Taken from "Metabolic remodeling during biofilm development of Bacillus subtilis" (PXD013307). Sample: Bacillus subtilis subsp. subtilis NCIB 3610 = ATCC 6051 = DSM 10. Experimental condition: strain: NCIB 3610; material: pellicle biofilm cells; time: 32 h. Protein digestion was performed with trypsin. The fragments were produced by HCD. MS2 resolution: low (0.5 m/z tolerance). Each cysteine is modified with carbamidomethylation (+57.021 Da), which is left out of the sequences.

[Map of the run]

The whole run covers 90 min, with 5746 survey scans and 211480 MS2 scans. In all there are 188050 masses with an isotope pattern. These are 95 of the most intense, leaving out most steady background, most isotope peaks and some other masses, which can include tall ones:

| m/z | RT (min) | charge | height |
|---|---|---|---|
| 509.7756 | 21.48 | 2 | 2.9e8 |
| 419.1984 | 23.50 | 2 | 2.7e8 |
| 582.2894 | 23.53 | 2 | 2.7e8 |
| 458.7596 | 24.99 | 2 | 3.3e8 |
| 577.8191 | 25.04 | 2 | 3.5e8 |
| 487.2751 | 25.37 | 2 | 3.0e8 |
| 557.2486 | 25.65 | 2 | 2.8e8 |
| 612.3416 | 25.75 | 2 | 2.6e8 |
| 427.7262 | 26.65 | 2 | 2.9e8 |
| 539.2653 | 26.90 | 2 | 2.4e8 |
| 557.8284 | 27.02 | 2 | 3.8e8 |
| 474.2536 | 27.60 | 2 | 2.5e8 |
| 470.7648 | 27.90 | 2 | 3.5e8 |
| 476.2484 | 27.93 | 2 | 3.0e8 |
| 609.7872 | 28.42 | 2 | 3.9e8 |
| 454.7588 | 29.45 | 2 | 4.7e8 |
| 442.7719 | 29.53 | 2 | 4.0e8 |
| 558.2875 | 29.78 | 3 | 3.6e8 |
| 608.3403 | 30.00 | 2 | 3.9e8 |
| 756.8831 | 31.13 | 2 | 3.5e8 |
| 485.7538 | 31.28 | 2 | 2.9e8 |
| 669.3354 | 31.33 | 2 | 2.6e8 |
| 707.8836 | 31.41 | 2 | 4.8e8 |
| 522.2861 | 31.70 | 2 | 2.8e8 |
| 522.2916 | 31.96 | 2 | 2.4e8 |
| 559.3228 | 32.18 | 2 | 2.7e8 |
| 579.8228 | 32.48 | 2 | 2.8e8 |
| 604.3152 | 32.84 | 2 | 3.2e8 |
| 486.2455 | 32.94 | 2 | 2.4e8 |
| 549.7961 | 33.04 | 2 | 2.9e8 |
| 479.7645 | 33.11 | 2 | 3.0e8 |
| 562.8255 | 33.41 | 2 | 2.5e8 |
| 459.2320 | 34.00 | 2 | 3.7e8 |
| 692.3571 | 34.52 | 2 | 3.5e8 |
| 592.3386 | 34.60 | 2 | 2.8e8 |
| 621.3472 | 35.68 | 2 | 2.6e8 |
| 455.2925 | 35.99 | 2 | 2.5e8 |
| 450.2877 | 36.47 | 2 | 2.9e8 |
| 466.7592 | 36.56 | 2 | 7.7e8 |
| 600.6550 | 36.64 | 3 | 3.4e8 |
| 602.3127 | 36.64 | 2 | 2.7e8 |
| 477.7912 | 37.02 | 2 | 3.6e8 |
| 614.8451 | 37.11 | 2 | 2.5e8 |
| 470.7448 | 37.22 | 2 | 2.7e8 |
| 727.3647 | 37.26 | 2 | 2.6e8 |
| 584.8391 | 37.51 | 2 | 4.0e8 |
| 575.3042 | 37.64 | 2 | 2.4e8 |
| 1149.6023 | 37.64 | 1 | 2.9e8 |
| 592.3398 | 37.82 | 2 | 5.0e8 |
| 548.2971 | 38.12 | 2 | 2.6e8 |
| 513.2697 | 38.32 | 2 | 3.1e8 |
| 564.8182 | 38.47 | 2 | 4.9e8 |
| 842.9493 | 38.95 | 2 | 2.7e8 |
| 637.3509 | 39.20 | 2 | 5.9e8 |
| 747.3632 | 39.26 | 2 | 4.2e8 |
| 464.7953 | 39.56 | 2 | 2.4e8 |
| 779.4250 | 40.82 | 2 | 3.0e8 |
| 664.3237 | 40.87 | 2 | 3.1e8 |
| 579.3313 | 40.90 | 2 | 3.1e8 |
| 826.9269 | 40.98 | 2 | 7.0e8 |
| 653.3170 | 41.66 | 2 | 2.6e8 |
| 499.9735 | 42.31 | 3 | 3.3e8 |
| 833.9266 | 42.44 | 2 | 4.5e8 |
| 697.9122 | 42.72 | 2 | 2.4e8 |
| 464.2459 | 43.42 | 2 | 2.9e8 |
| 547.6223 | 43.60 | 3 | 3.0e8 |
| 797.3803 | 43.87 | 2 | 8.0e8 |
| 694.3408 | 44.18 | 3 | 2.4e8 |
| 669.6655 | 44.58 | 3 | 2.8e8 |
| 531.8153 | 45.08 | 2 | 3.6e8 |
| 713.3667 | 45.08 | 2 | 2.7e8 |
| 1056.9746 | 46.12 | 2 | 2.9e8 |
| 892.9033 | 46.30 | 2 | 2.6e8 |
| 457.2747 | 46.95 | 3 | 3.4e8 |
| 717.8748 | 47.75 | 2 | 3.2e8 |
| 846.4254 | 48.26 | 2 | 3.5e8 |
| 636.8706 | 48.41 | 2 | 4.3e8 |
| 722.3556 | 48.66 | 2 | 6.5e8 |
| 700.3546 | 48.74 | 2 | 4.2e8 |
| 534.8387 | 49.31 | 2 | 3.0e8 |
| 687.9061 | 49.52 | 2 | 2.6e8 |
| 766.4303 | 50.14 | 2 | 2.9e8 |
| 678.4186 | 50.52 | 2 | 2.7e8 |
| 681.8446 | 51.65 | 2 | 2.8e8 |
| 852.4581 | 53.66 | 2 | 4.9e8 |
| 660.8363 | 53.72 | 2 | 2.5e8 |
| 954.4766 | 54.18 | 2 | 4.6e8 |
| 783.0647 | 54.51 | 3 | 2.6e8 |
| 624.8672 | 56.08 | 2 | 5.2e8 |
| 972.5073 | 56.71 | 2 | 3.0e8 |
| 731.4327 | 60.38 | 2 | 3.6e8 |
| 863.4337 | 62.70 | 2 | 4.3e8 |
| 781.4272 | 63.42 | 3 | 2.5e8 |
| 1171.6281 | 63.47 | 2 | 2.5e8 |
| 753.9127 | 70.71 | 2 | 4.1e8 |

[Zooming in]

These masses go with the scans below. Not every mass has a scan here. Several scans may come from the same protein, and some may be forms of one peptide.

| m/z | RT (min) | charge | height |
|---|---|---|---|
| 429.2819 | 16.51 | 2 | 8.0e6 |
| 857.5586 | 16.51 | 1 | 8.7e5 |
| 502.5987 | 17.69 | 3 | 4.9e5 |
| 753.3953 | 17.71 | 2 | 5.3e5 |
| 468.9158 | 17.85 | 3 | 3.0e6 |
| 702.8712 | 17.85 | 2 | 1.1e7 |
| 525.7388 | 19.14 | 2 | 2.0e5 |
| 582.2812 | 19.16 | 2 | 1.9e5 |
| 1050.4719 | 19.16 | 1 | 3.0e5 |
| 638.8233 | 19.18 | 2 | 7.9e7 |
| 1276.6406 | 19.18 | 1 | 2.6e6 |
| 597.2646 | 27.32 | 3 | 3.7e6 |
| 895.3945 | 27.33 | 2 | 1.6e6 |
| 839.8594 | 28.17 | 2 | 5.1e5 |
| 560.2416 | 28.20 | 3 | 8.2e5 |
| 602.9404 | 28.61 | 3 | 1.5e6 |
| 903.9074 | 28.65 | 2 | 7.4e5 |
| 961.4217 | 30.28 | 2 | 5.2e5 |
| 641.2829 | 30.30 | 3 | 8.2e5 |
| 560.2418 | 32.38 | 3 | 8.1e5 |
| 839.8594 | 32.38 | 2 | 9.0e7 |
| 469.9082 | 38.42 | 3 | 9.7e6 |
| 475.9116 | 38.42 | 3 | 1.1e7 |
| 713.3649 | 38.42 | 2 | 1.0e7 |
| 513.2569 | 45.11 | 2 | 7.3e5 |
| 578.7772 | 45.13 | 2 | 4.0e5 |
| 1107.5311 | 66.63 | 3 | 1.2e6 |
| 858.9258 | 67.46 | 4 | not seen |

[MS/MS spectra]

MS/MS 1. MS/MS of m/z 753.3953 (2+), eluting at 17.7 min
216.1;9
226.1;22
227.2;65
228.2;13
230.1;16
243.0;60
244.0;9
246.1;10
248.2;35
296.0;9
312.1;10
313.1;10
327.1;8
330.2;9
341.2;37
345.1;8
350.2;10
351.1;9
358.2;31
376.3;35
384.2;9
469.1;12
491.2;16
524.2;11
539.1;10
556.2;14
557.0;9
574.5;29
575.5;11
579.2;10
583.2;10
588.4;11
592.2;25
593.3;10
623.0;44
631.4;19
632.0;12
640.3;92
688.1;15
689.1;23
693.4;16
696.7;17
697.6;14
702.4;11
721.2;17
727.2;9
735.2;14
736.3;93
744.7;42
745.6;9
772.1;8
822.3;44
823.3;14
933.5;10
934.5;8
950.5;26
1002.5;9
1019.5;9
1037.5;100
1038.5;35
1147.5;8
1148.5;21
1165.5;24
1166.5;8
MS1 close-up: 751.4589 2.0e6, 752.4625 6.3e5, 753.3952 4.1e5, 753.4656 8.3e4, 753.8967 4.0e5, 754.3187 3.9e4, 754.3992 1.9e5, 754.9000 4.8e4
Rank 1: LLNQSQTETDKTK
Probability: 99%
Lower-ranked matches: none in contention
Protein: Oligopeptide-binding protein OppA (oppA, P24141)
Peak annotations: {"y9": 1037.5, "y11++": 640.3, "b2": 227.2, "y7": 822.3, "p-H2O++": 744.7, "b3": 341.2, "y3": 376.3, "y9 isotope": 1038.5, "y2": 248.2, "y8": 950.5, "y5": 592.2, "y10": 1165.5, "y10-NH3": 1148.5, "y6": 721.2, "y4": 491.2, "y2-H2O": 230.1, "b5": 556.2, "y7 isotope": 823.3, "b4": 469.1, "a3": 313.1, "y5 isotope": 593.3, "y10++": 583.2, "y9-H2O": 1019.5, "y10-H2O": 1147.5, "y10 isotope": 1166.5}

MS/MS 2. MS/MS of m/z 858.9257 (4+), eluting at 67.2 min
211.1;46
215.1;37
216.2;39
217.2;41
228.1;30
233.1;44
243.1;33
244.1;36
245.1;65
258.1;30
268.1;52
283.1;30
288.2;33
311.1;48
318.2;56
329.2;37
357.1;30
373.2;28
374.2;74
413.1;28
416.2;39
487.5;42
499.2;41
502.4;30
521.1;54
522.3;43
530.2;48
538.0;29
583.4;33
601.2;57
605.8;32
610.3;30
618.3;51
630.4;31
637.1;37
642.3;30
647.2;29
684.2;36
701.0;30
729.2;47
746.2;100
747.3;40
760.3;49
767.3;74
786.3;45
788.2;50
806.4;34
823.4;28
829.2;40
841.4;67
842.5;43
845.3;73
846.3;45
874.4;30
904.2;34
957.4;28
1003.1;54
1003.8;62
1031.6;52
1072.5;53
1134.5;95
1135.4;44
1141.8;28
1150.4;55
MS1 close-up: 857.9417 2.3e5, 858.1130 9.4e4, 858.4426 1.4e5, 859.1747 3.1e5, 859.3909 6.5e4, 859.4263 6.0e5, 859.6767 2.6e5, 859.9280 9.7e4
Rank 1: KAEGIFIDEMPVAPIYFYTDTWVQDENLK
Probability: 90%
Lower-ranked matches: none in contention
Protein: Oligopeptide-binding protein OppA (oppA, P24141)
Peak annotations: {"y6": 746.2, "b10": 1134.5, "y3": 374.2, "y7": 845.3, "y19++": 1150.4, "y8": 1031.6, "y5": 618.3, "y7 isotope": 846.3, "b10 isotope": 1135.4, "b5": 499.2, "y6 isotope": 747.3, "b3": 329.2, "b15++": 806.4, "b8": 874.4, "b9++": 502.4}

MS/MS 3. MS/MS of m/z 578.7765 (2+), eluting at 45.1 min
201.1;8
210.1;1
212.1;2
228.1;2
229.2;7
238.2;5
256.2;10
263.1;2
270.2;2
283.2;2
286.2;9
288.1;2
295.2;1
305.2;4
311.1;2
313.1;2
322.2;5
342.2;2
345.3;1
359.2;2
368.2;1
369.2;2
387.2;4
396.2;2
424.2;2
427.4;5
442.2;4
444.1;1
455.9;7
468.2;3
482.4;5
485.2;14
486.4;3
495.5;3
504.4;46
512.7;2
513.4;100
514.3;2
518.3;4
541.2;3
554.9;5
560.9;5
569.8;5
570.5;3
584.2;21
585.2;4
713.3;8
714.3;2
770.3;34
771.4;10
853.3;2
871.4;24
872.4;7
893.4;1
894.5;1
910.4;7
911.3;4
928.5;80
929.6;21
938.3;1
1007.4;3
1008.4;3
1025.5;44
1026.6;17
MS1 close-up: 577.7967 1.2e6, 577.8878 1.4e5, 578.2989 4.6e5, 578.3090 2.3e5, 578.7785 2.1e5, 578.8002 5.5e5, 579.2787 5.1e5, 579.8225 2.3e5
Rank 1: MPGTGEVYFR
Probability: 99%
Lower-ranked matches: none in contention
Protein: Oligopeptide-binding protein OppA (oppA, P24141)
Peak annotations: {"y9++": 513.4, "y8": 928.5, "y9-H2O++": 504.4, "y9": 1025.5, "y6": 770.3, "y7": 871.4, "y8 isotope": 929.6, "y4": 584.2, "y9 isotope": 1026.6, "y3": 485.2, "y6 isotope": 771.4, "b3": 286.2, "y5": 713.3, "a2": 201.1, "y8-H2O": 910.4, "b2": 229.2, "y7 isotope": 872.4, "p-H2O++": 569.8, "y2": 322.2, "y4 isotope": 585.2, "y2-NH3": 305.2, "b4": 387.2, "y3-NH3": 468.2, "y3 isotope": 486.4, "a4": 359.2, "b4-H2O": 369.2, "y7-H2O": 853.3, "y5 isotope": 714.3, "b5": 444.1}

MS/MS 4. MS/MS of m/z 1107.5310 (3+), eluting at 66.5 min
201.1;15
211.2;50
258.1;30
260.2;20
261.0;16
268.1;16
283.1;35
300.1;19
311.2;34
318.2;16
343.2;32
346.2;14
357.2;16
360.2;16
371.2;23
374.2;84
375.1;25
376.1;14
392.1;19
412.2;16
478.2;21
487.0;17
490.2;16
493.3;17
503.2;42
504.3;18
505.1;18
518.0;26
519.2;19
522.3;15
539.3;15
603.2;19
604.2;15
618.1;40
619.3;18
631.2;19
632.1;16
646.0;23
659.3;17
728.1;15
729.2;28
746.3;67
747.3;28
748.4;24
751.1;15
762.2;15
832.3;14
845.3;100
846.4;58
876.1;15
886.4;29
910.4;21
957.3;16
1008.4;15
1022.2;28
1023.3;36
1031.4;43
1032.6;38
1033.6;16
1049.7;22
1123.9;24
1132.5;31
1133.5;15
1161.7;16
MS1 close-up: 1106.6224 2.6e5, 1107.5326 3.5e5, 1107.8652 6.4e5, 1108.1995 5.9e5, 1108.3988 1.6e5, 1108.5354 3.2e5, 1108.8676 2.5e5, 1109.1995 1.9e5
Against scan 2, the neutral mass is about 112.10 Da lighter. The peaks in common include that scan's y3, y5, y7 and y8.
Rank 1: AEGIFIDEM(ox)PVAPIYFYTDTWVQDENLK
Probability: 99%
Lower-ranked matches: none in contention
Protein: Oligopeptide-binding protein OppA (oppA, P24141)
Peak annotations: {"y7": 845.3, "y3": 374.2, "y6 or b7": 746.3, "y7 isotope": 846.4, "y8": 1031.4, "y4": 503.2, "y5": 618.1, "a4": 343.2, "y9": 1132.5, "b3": 258.1, "y3 isotope": 375.1, "b4": 371.2, "y2": 260.2, "b6": 631.2, "y4 isotope": 504.3, "y5 isotope": 619.3, "a5": 490.2, "y9 isotope": 1133.5, "b2": 201.1}

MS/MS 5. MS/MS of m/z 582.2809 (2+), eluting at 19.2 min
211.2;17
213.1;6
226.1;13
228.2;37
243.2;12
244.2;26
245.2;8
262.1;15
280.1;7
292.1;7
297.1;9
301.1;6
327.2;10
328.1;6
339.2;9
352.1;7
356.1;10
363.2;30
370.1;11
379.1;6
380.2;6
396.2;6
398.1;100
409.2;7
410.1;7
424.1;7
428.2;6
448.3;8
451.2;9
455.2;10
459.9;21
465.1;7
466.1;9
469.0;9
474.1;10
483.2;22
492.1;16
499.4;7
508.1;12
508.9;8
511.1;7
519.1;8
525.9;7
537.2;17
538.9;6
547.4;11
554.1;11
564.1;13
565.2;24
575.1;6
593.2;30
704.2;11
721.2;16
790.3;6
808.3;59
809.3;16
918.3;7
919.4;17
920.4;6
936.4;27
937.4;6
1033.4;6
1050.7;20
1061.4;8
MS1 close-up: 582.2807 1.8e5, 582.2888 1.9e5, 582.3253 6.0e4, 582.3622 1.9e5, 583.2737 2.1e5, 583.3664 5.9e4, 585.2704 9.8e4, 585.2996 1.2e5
Rank 1: LNQSQTETDK
Probability: 99%
Lower-ranked matches: none in contention
Protein: Oligopeptide-binding protein OppA (oppA, P24141)
Peak annotations: {"y7": 808.3, "b2": 228.2, "y3": 363.2, "y5": 593.2, "y8": 936.4, "y8-NH3": 919.4, "b2-NH3": 211.2, "y6": 721.2, "y4": 492.1, "y7 isotope": 809.3, "y2": 262.1, "b5-NH3": 554.1, "b3": 356.1, "y5++": 297.1, "b3-NH3": 339.2, "y8-H2O": 918.3, "y5-H2O": 575.1, "y8 isotope": 937.4, "y9-NH3": 1033.4, "y8-NH3 isotope": 920.4, "y7-H2O": 790.3}

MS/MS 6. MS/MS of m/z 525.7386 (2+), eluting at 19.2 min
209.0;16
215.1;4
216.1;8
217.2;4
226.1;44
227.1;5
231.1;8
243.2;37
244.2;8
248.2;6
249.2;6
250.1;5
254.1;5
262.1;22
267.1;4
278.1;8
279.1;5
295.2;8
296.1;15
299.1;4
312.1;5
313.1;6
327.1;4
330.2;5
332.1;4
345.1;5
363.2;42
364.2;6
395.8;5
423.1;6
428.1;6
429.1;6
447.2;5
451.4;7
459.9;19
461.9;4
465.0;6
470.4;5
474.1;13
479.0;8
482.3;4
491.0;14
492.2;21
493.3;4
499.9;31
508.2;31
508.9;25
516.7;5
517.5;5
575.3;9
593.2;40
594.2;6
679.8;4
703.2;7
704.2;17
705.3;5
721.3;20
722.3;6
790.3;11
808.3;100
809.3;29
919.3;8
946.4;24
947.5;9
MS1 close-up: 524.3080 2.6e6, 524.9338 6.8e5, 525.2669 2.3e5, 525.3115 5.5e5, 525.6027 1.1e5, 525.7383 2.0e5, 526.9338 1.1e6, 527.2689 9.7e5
Against scan 5, this peptide measures about 113.08 Da lighter. The two peak together, so the shorter may have broken off the longer in the ion source. Recurring here: scan 5's y2, y3, y4, y5, y6 and y7. Shifted by that mass: that scan's b3 to 243.2 (b2 here).
Rank 1: NQSQTETDK
Probability: 99%
Lower-ranked matches: none in contention
Protein: Oligopeptide-binding protein OppA (oppA, P24141)
Peak annotations: {"y7": 808.3, "b2-NH3": 226.1, "y3": 363.2, "y5": 593.2, "b2": 243.2, "y7 isotope": 809.3, "y2": 262.1, "y4": 492.2, "y6": 721.3, "y8-H2O++": 459.9, "y6-NH3": 704.2, "y4-H2O": 474.1, "y7-H2O": 790.3, "y5-H2O": 575.3, "y8-NH3": 919.3, "y3 isotope": 364.2, "b3-NH3": 313.1, "y5 isotope": 594.2, "y6 isotope": 722.3, "y3-H2O": 345.1, "b3": 330.2, "b3-H2O": 312.1, "y6-NH3 isotope": 705.3, "y4 isotope": 493.3, "a2": 215.1}

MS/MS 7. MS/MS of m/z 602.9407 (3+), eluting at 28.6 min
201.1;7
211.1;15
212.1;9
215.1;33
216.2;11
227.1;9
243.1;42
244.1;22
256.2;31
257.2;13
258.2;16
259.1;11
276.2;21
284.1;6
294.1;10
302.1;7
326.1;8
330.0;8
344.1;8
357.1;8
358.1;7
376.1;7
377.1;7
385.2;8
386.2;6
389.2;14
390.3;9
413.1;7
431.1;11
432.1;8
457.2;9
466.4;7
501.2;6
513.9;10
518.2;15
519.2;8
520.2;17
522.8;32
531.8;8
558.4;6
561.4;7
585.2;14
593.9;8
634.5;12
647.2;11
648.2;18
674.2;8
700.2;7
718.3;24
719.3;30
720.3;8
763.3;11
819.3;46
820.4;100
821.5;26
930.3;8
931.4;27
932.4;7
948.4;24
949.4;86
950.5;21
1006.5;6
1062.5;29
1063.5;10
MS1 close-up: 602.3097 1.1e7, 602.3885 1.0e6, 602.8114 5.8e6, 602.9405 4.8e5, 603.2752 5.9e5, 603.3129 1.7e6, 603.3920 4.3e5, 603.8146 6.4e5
Rank 1: KNGGNNDTGWENPEFK
Probability: 99%
Lower-ranked matches: none in contention
Protein: Oligopeptide-binding protein OppA (oppA, P24141)
Peak annotations: {"y7": 949.4, "b2": 243.1, "a2": 215.1, "b10++": 522.8, "y7-H2O": 931.4, "y7 isotope": 950.5, "y2-H2O": 276.2, "y4": 520.2, "b6": 585.2, "y6": 763.3, "y2": 294.1, "b10-H2O++": 513.9, "b4": 357.1, "b7": 700.2, "y8": 1006.5}

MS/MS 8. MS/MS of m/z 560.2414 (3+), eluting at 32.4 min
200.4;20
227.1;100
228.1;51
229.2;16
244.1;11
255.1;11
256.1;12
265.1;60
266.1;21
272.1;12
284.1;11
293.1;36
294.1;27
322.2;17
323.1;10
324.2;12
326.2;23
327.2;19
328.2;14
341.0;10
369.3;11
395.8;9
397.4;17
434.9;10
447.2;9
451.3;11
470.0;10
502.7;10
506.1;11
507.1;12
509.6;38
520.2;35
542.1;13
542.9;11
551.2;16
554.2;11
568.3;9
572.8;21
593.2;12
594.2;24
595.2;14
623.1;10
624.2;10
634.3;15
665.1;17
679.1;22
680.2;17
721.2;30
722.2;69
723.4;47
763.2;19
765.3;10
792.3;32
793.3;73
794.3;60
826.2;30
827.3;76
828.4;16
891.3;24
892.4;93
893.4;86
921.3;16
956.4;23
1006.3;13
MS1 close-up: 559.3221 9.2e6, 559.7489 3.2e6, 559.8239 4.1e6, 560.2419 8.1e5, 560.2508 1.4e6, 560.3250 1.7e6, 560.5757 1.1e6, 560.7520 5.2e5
Relative to scan 7, this peptide measures about 128.10 Da lighter. The peaks in common include scan 7's y4, y6 and y8.
Rank 1: NGGNNDTGWENPEFK
Probability: 90%
Lower-ranked matches: none in contention
Protein: Oligopeptide-binding protein OppA (oppA, P24141)
Peak annotations: {"y4": 520.2, "y6": 763.2, "y5": 634.3, "y8": 1006.3}

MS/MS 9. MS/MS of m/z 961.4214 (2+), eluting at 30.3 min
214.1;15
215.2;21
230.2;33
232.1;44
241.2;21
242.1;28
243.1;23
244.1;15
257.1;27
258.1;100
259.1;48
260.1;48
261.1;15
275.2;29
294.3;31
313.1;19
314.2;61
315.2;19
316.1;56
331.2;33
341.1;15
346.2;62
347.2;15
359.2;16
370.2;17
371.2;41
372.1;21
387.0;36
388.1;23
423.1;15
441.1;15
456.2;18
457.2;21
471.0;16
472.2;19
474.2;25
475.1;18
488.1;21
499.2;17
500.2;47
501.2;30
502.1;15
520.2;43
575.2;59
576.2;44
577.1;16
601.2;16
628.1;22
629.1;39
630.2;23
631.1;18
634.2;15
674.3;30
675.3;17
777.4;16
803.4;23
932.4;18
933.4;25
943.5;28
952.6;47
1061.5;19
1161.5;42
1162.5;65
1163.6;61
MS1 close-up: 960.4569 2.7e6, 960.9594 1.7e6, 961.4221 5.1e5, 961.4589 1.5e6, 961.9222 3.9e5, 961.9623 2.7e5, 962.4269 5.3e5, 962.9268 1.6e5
Relative to scan 7, the neutral mass is about 115.03 Da heavier. Shared peaks include scan 7's y2 and y4. Moved by the same mass: that scan's b4 to 472.2 (b5 here).
Rank 1: DKNGGNNDTGWENPEFK
Probability: 90%
Lower-ranked matches: none in contention
Protein: Oligopeptide-binding protein OppA (oppA, P24141)
Peak annotations: {"p-H2O++": 952.6, "y4": 520.2, "y2": 294.3, "b5": 472.2, "y7-NH3": 932.4, "b3-NH3": 341.1, "y3": 423.1, "y5": 634.2}

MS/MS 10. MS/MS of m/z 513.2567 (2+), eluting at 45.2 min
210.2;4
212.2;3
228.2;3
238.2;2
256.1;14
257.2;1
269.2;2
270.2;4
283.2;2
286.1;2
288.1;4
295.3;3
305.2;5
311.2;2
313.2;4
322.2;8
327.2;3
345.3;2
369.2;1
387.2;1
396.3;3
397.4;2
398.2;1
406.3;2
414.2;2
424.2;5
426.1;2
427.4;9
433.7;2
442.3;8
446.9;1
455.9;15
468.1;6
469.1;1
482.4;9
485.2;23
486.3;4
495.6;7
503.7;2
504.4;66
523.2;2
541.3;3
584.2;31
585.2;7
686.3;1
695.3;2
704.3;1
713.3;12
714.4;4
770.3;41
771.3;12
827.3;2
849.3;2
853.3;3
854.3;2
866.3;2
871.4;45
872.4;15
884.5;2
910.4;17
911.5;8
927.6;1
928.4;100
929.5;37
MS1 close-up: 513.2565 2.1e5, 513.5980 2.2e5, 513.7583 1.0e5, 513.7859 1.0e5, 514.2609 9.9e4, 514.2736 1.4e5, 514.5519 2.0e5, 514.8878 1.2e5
Relative to scan 3, this peptide measures about 131.04 Da lighter. The two peak together, so the shorter may have broken off the longer in the ion source. Recurring here: scan 3's y2, y3, y4, y5, y6, y7 and y8. Shifted by that mass: that scan's b4 to 256.1 (b3 here), b5 to 313.2 (b4 here).
Rank 1: PGTGEVYFR
Probability: 99%
Lower-ranked matches: none in contention
Protein: Oligopeptide-binding protein OppA (oppA, P24141)
Peak annotations: {"y8": 928.4, "p-H2O++": 504.4, "y7": 871.4, "y6": 770.3, "y8 isotope": 929.5, "y4": 584.2, "y3": 485.2, "y8-H2O": 910.4, "y8-H2O++": 455.9, "y7 isotope": 872.4, "b3": 256.1, "y5": 713.3, "y6 isotope": 771.3, "y7-H2O++": 427.4, "y8-H2O isotope": 911.5, "b5": 442.3, "y2": 322.2, "y4 isotope": 585.2, "y3-NH3": 468.1, "y2-NH3": 305.2, "b5-H2O": 424.2, "y3 isotope": 486.3, "y5 isotope": 714.4, "b4": 313.2, "y7-H2O": 853.3, "b6": 541.3, "b4-H2O": 295.3, "a3": 228.2, "a5": 414.2, "b6-H2O": 523.2, "b3-H2O": 238.2, "y3-NH3 isotope": 469.1}

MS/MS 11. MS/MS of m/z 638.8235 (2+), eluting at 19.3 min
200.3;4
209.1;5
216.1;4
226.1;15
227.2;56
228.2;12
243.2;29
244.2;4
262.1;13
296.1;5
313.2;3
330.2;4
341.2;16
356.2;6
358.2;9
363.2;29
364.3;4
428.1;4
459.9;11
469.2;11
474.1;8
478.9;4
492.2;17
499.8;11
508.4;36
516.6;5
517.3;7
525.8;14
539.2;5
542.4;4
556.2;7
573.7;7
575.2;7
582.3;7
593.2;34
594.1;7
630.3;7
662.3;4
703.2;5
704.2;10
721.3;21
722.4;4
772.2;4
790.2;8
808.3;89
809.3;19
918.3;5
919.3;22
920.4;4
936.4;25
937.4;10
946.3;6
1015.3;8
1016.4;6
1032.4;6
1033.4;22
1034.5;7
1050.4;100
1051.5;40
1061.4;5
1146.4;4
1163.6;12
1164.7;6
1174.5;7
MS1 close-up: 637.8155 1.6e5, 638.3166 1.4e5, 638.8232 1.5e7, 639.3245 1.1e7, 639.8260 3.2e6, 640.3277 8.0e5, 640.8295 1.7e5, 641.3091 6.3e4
Relative to scan 5, the neutral mass is about 113.09 Da heavier. The two peak together, so the shorter may have broken off the longer in the ion source. The peaks in common include scan 5's y2, y3, y4, y5, y6, y7 and y8. Shifted by that mass: that scan's b2 to 341.2 (b3 here), b3 to 469.2 (b4 here).
Rank 1: LLNQSQTETDK
Probability: 99%
Lower-ranked matches: none in contention
Protein: Oligopeptide-binding protein OppA (oppA, P24141)
Peak annotations: {"y9": 1050.4, "y7": 808.3, "b2": 227.2, "y9 isotope": 1051.5, "y5": 593.2, "y3": 363.2, "y8": 936.4, "y9-NH3": 1033.4, "y8-NH3": 919.3, "y6": 721.3, "y7 isotope": 809.3, "y4": 492.2, "b3": 341.2, "y9++": 525.8, "y2": 262.1, "y10": 1163.6, "y8-H2O++": 459.9, "b4": 469.2, "y6-NH3": 704.2, "y8 isotope": 937.4, "y7-H2O": 790.2, "b9": 1015.3, "y5 isotope": 594.1, "b5": 556.2, "y9-NH3 isotope": 1034.5, "y5-H2O": 575.2, "y10++": 582.3, "b9 isotope": 1016.4, "y9-H2O": 1032.4, "y10 isotope": 1164.7, "y6-H2O": 703.2, "y8-H2O": 918.3, "b2-H2O": 209.1, "b5-NH3": 539.2, "y10-NH3": 1146.4, "y3 isotope": 364.3, "y8-NH3 isotope": 920.4, "y6 isotope": 722.4, "a3": 313.2}

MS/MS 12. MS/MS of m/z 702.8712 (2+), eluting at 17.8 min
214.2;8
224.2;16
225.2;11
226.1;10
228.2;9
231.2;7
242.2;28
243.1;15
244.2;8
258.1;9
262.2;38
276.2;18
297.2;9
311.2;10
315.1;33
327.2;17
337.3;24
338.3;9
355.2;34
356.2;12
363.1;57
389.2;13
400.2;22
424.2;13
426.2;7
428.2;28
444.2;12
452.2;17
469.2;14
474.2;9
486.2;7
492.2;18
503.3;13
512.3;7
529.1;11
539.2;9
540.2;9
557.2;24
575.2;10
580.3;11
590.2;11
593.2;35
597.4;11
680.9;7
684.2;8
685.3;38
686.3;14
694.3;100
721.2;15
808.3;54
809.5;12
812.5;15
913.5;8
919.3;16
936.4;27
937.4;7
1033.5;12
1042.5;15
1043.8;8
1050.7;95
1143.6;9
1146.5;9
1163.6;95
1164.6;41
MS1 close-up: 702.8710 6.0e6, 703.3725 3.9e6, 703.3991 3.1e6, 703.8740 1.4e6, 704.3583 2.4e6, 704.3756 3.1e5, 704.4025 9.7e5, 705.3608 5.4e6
Relative to scan 11, the neutral mass is about 128.10 Da heavier. The peaks in common include scan 11's y2, y3, y4, y5, y6, y7, y8 and y10. Moved by the same mass: scan 11's b2 to 355.2 (b3 here), b3 to 469.2 (b4 here), b4 to 597.4 (b5 here), b9 to 1143.6 (b10 here).
Rank 1: KLLNQSQTETDK
Probability: 99%
Lower-ranked matches: none in contention
Protein: Oligopeptide-binding protein OppA (oppA, P24141)
Peak annotations: {"p-H2O++": 694.3, "y10": 1163.6, "y3": 363.1, "y7": 808.3, "y10 isotope": 1164.6, "y2": 262.2, "y5": 593.2, "b3": 355.2, "b2": 242.2, "y8": 936.4, "b3-H2O": 337.3, "y4": 492.2, "a3": 327.2, "b4-NH3": 452.2, "b2-H2O": 224.2, "y8-NH3": 919.3, "b9": 1042.5, "y6": 721.2, "b7": 812.5, "b4": 469.2, "y9-NH3": 1033.5, "y7 isotope": 809.5, "b5-NH3": 580.3, "b5": 597.4, "y5-H2O": 575.2, "y4-H2O": 474.2, "b10": 1143.6, "y10-NH3": 1146.5, "a2": 214.2, "b8": 913.5, "y8 isotope": 937.4}

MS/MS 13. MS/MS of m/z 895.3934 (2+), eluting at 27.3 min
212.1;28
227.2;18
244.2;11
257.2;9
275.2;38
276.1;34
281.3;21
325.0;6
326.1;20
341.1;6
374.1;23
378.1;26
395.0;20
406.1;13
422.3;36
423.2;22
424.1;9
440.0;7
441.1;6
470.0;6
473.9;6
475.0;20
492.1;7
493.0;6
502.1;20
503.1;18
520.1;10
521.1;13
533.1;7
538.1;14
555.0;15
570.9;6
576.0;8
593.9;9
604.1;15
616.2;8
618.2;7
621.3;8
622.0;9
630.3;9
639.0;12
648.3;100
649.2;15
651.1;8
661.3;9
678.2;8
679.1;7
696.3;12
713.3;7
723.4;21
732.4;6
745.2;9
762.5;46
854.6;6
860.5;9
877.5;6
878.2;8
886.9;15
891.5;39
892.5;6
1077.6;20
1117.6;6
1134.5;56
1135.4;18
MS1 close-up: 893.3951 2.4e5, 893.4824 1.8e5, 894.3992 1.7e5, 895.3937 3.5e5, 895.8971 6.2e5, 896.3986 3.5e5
Rank 1: D(-h2o)GGNNDTGWENPEFKK
Probability: 85%
Lower-ranked matches: none in contention
Protein: Oligopeptide-binding protein OppA (oppA, P24141) (or a close relative)
Peak annotations: {"y5": 648.3, "y9": 1134.5, "y6": 762.5, "y7": 891.5, "y2": 275.2, "y3": 422.3, "b3": 212.1, "y8": 1077.6, "b4": 326.1, "y9 isotope": 1135.4, "y5 isotope": 649.2, "b6-NH3": 538.1, "b8-NH3": 696.3, "y2-H2O": 257.2, "b5": 440.0, "b8": 713.3, "y7 isotope": 892.5, "y9-NH3": 1117.6}

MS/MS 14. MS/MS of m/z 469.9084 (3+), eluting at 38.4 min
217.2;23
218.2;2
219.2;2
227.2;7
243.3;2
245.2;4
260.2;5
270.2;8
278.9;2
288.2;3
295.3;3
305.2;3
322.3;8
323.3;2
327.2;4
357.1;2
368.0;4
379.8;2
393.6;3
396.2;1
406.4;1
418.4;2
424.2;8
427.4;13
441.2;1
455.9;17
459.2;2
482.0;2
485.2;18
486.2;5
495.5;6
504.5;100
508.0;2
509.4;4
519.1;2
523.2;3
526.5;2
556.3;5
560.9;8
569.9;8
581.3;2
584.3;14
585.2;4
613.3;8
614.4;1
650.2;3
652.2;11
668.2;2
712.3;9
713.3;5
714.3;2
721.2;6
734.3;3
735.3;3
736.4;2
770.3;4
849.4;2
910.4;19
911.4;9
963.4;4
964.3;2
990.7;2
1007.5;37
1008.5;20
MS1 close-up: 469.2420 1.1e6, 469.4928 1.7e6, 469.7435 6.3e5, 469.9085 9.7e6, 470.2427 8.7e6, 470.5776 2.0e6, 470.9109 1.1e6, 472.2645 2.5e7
Compared with scan 3, this peptide measures about 251.16 Da heavier. Shared peaks include scan 3's y2, y3, y4 and y6.
Rank 1: GVIMPGT(-h2o)GEVYFR
Probability: 75%
Lower-ranked matches: GVIMPGTGE(-h2o)VYFR (confidence 10%)
Localization is not certain.
Protein: Oligopeptide-binding protein OppA (oppA, P24141)
Peak annotations for the first candidate: {"y9++": 504.5, "y9": 1007.5, "y9 isotope": 1008.5, "y8": 910.4, "y3": 485.2, "y8++": 455.9, "y4": 584.3, "y7++": 427.4, "y8 isotope": 911.4, "y10++": 569.9, "y2": 322.3, "b3": 270.2, "y3 isotope": 486.2, "y6": 770.3, "y4 isotope": 585.2}

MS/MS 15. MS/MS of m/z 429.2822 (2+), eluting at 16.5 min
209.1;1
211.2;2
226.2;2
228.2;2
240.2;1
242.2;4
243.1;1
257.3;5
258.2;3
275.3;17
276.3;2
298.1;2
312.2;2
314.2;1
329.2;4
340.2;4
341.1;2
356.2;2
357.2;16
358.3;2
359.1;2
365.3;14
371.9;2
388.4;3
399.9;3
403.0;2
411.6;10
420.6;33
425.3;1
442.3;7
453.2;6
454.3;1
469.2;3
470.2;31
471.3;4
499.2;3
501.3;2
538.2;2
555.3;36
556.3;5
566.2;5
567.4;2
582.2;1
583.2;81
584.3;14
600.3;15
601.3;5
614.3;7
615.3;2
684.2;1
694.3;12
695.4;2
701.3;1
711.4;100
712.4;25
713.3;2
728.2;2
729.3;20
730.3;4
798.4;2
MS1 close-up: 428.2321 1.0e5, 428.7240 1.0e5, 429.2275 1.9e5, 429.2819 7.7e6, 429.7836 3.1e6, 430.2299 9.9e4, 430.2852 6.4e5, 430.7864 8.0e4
Rank 1: RAELLKK
Probability: 99%
Lower-ranked matches: none in contention
Protein: Oligopeptide-binding protein OppA (oppA, P24141)
Peak annotations: {"b6": 711.4, "b5": 583.2, "p-H2O++": 420.6, "b4": 470.2, "b6 isotope": 712.4, "y2": 275.3, "b3": 357.2, "b5 isotope": 584.3, "b6-NH3": 694.3, "a4": 442.3, "b4-NH3": 453.2, "b5-NH3": 566.2, "y2-H2O": 257.3, "b4 isotope": 471.3, "a3": 329.2, "b3-NH3": 340.2, "y3": 388.4, "y4": 501.3, "b6-NH3 isotope": 695.4, "b3 isotope": 358.3, "b5-NH3 isotope": 567.4, "b4-NH3 isotope": 454.3}

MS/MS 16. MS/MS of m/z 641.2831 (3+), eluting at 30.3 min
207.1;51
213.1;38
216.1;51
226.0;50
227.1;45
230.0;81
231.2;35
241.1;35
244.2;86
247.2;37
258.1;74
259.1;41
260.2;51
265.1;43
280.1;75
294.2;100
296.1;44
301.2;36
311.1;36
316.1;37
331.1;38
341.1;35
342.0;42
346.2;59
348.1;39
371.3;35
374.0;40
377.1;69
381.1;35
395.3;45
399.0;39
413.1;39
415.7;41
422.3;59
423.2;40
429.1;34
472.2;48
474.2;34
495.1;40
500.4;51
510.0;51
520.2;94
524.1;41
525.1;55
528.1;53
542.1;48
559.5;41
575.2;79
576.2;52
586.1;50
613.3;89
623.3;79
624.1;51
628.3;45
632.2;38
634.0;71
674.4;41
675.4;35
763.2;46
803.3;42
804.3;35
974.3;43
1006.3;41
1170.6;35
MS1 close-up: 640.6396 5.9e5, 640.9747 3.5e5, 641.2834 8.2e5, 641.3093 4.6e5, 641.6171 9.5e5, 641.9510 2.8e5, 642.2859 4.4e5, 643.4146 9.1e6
Same neutral mass as scan 9, at another charge and at about the same time. Shared peaks include scan 9's b5, y2 and y4.
Rank 1: DKNGGNNDTGWENPEFK
Probability: 99%
Lower-ranked matches: none in contention
Protein: Oligopeptide-binding protein OppA (oppA, P24141)
Peak annotations: {"y2": 294.2, "y4": 520.2, "b2": 244.2, "a2": 216.1, "b6": 586.1, "b5": 472.2, "y6": 763.2, "y8": 1006.3}

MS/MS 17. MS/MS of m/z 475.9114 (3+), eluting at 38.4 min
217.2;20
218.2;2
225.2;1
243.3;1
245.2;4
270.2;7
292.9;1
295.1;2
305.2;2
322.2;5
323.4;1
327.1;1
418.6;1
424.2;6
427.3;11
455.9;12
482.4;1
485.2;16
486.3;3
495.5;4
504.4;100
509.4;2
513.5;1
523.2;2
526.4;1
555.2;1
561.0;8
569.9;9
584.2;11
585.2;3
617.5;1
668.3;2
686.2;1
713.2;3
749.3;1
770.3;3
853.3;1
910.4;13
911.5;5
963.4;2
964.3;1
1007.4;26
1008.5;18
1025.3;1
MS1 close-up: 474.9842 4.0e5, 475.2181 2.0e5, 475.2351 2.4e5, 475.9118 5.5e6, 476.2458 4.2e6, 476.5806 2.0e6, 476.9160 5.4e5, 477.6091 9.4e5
Against scan 3, the neutral mass is about 269.17 Da heavier. Recurring here: that scan's y2, y3, y4 and y6.
Rank 1: GVIMPGTGEVYFR
Probability: 99%
Lower-ranked matches: none in contention
Protein: Oligopeptide-binding protein OppA (oppA, P24141)
Peak annotations: {"y9-H2O++": 504.4, "y9-H2O": 1007.4, "y9-H2O isotope": 1008.5, "y3": 485.2, "y8-H2O": 910.4, "y8-H2O++": 455.9, "y7-H2O++": 427.3, "y4": 584.2, "y10-H2O++": 569.9, "b3": 270.2, "y8-H2O isotope": 911.5, "y2": 322.2, "y6": 770.3, "y3 isotope": 486.3, "y4 isotope": 585.2}

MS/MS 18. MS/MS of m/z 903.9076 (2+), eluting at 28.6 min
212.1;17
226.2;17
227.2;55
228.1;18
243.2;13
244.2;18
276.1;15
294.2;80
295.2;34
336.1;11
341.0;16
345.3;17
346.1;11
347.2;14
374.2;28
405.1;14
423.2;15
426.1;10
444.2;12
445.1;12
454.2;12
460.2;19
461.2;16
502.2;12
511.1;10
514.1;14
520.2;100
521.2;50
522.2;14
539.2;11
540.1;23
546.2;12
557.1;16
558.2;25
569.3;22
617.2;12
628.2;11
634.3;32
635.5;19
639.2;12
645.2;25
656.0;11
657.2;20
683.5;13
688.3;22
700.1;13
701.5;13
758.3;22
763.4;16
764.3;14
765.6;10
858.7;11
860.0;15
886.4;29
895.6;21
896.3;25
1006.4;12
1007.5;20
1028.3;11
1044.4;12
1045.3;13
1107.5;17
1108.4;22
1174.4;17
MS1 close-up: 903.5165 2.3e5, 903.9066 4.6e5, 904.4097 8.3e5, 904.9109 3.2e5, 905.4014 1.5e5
The same neutral mass as scan 7, in a different charge state and at about the same time. Recurring here: scan 7's b2, b7, y2, y4, y6 and y8.
Rank 1: KNGGNNDTGWENPEFK
Probability: 99%
Lower-ranked matches: none in contention
Protein: Oligopeptide-binding protein OppA (oppA, P24141)
Peak annotations: {"y4": 520.2, "y2": 294.2, "y5": 634.3, "b2-NH3": 226.2, "y9": 1107.5, "y6": 763.4, "y3": 423.2, "y2-H2O": 276.1, "b7": 700.1, "b2": 243.2, "y8": 1006.4, "b10": 1044.4, "b5-NH3": 454.2}

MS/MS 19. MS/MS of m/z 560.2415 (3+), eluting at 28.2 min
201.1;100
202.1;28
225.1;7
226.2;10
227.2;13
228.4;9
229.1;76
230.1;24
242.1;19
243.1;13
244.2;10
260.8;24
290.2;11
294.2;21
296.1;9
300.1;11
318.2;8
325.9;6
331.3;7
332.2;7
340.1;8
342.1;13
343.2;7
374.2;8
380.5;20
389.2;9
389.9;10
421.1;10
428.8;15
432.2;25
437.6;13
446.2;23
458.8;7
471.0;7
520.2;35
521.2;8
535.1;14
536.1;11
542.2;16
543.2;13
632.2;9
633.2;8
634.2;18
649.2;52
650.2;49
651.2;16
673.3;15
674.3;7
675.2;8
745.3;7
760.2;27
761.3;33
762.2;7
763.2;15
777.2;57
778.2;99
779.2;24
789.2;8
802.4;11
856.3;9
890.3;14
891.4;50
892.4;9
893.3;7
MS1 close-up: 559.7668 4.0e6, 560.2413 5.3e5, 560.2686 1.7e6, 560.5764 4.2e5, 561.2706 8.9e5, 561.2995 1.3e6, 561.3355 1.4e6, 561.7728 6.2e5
Same precursor as scan 8, but 4 min earlier. Recurring here: scan 8's y4, y5 and y6.
Rank 1: NGGNNDTGWENPEFK
Probability: 99%
Lower-ranked matches: none in contention
Protein: Oligopeptide-binding protein OppA (oppA, P24141)
Peak annotations: {"a3": 201.1, "b3": 229.1, "y4": 520.2, "y4++": 260.8, "y2": 294.2, "y5": 634.2, "y6": 763.2, "b7": 673.3, "y4 isotope": 521.2, "b9++": 458.8, "b7 isotope": 674.3}

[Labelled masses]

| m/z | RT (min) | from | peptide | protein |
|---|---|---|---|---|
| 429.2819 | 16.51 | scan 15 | RAELLKK | oppA |
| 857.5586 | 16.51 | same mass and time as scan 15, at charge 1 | RAELLKK | oppA |
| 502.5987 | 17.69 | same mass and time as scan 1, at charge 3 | LLNQSQTETDKTK | oppA |
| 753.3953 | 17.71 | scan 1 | LLNQSQTETDKTK | oppA |
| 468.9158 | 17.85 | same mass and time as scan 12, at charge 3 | KLLNQSQTETDK | oppA |
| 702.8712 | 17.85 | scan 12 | KLLNQSQTETDK | oppA |
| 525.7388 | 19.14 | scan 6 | NQSQTETDK | oppA |
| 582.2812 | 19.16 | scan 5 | LNQSQTETDK | oppA |
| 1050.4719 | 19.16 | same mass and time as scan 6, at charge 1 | NQSQTETDK | oppA |
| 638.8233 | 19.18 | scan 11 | LLNQSQTETDK | oppA |
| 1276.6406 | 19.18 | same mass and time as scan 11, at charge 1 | LLNQSQTETDK | oppA |
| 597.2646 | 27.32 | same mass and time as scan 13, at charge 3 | D(-h2o)GGNNDTGWENPEFKK | oppA (or a close relative) |
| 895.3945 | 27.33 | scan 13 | D(-h2o)GGNNDTGWENPEFKK | oppA (or a close relative) |
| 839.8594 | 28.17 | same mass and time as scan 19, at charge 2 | NGGNNDTGWENPEFK | oppA |
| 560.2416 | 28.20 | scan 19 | NGGNNDTGWENPEFK | oppA |
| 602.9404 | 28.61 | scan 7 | KNGGNNDTGWENPEFK | oppA |
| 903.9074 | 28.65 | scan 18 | KNGGNNDTGWENPEFK | oppA |
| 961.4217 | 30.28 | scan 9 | DKNGGNNDTGWENPEFK | oppA |
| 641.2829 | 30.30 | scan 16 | DKNGGNNDTGWENPEFK | oppA |
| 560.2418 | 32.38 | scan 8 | NGGNNDTGWENPEFK | oppA |
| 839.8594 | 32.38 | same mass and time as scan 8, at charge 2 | NGGNNDTGWENPEFK | oppA |
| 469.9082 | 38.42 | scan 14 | GVIMPGT(-h2o)GEVYFR (site uncertain) | oppA |
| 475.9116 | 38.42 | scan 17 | GVIMPGTGEVYFR | oppA |
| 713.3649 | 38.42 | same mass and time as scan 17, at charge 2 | GVIMPGTGEVYFR | oppA |
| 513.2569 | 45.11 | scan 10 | PGTGEVYFR | oppA |
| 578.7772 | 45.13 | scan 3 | MPGTGEVYFR | oppA |
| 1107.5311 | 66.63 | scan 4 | AEGIFIDEM(ox)PVAPIYFYTDTWVQDENLK | oppA |
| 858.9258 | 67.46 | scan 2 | KAEGIFIDEMPVAPIYFYTDTWVQDENLK | oppA |

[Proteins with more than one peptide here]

- Scans 1, 2, 3, 4, 5, 6, 7, 8, 9, 10, 11, 12, 13, 14, 15, 16, 17, 18 and 19: 15 peptides of Oligopeptide-binding protein OppA (oppA, P24141). These scans cover residues 462-540 of its 545 residues. 1 of the peptides could also come from a close relative.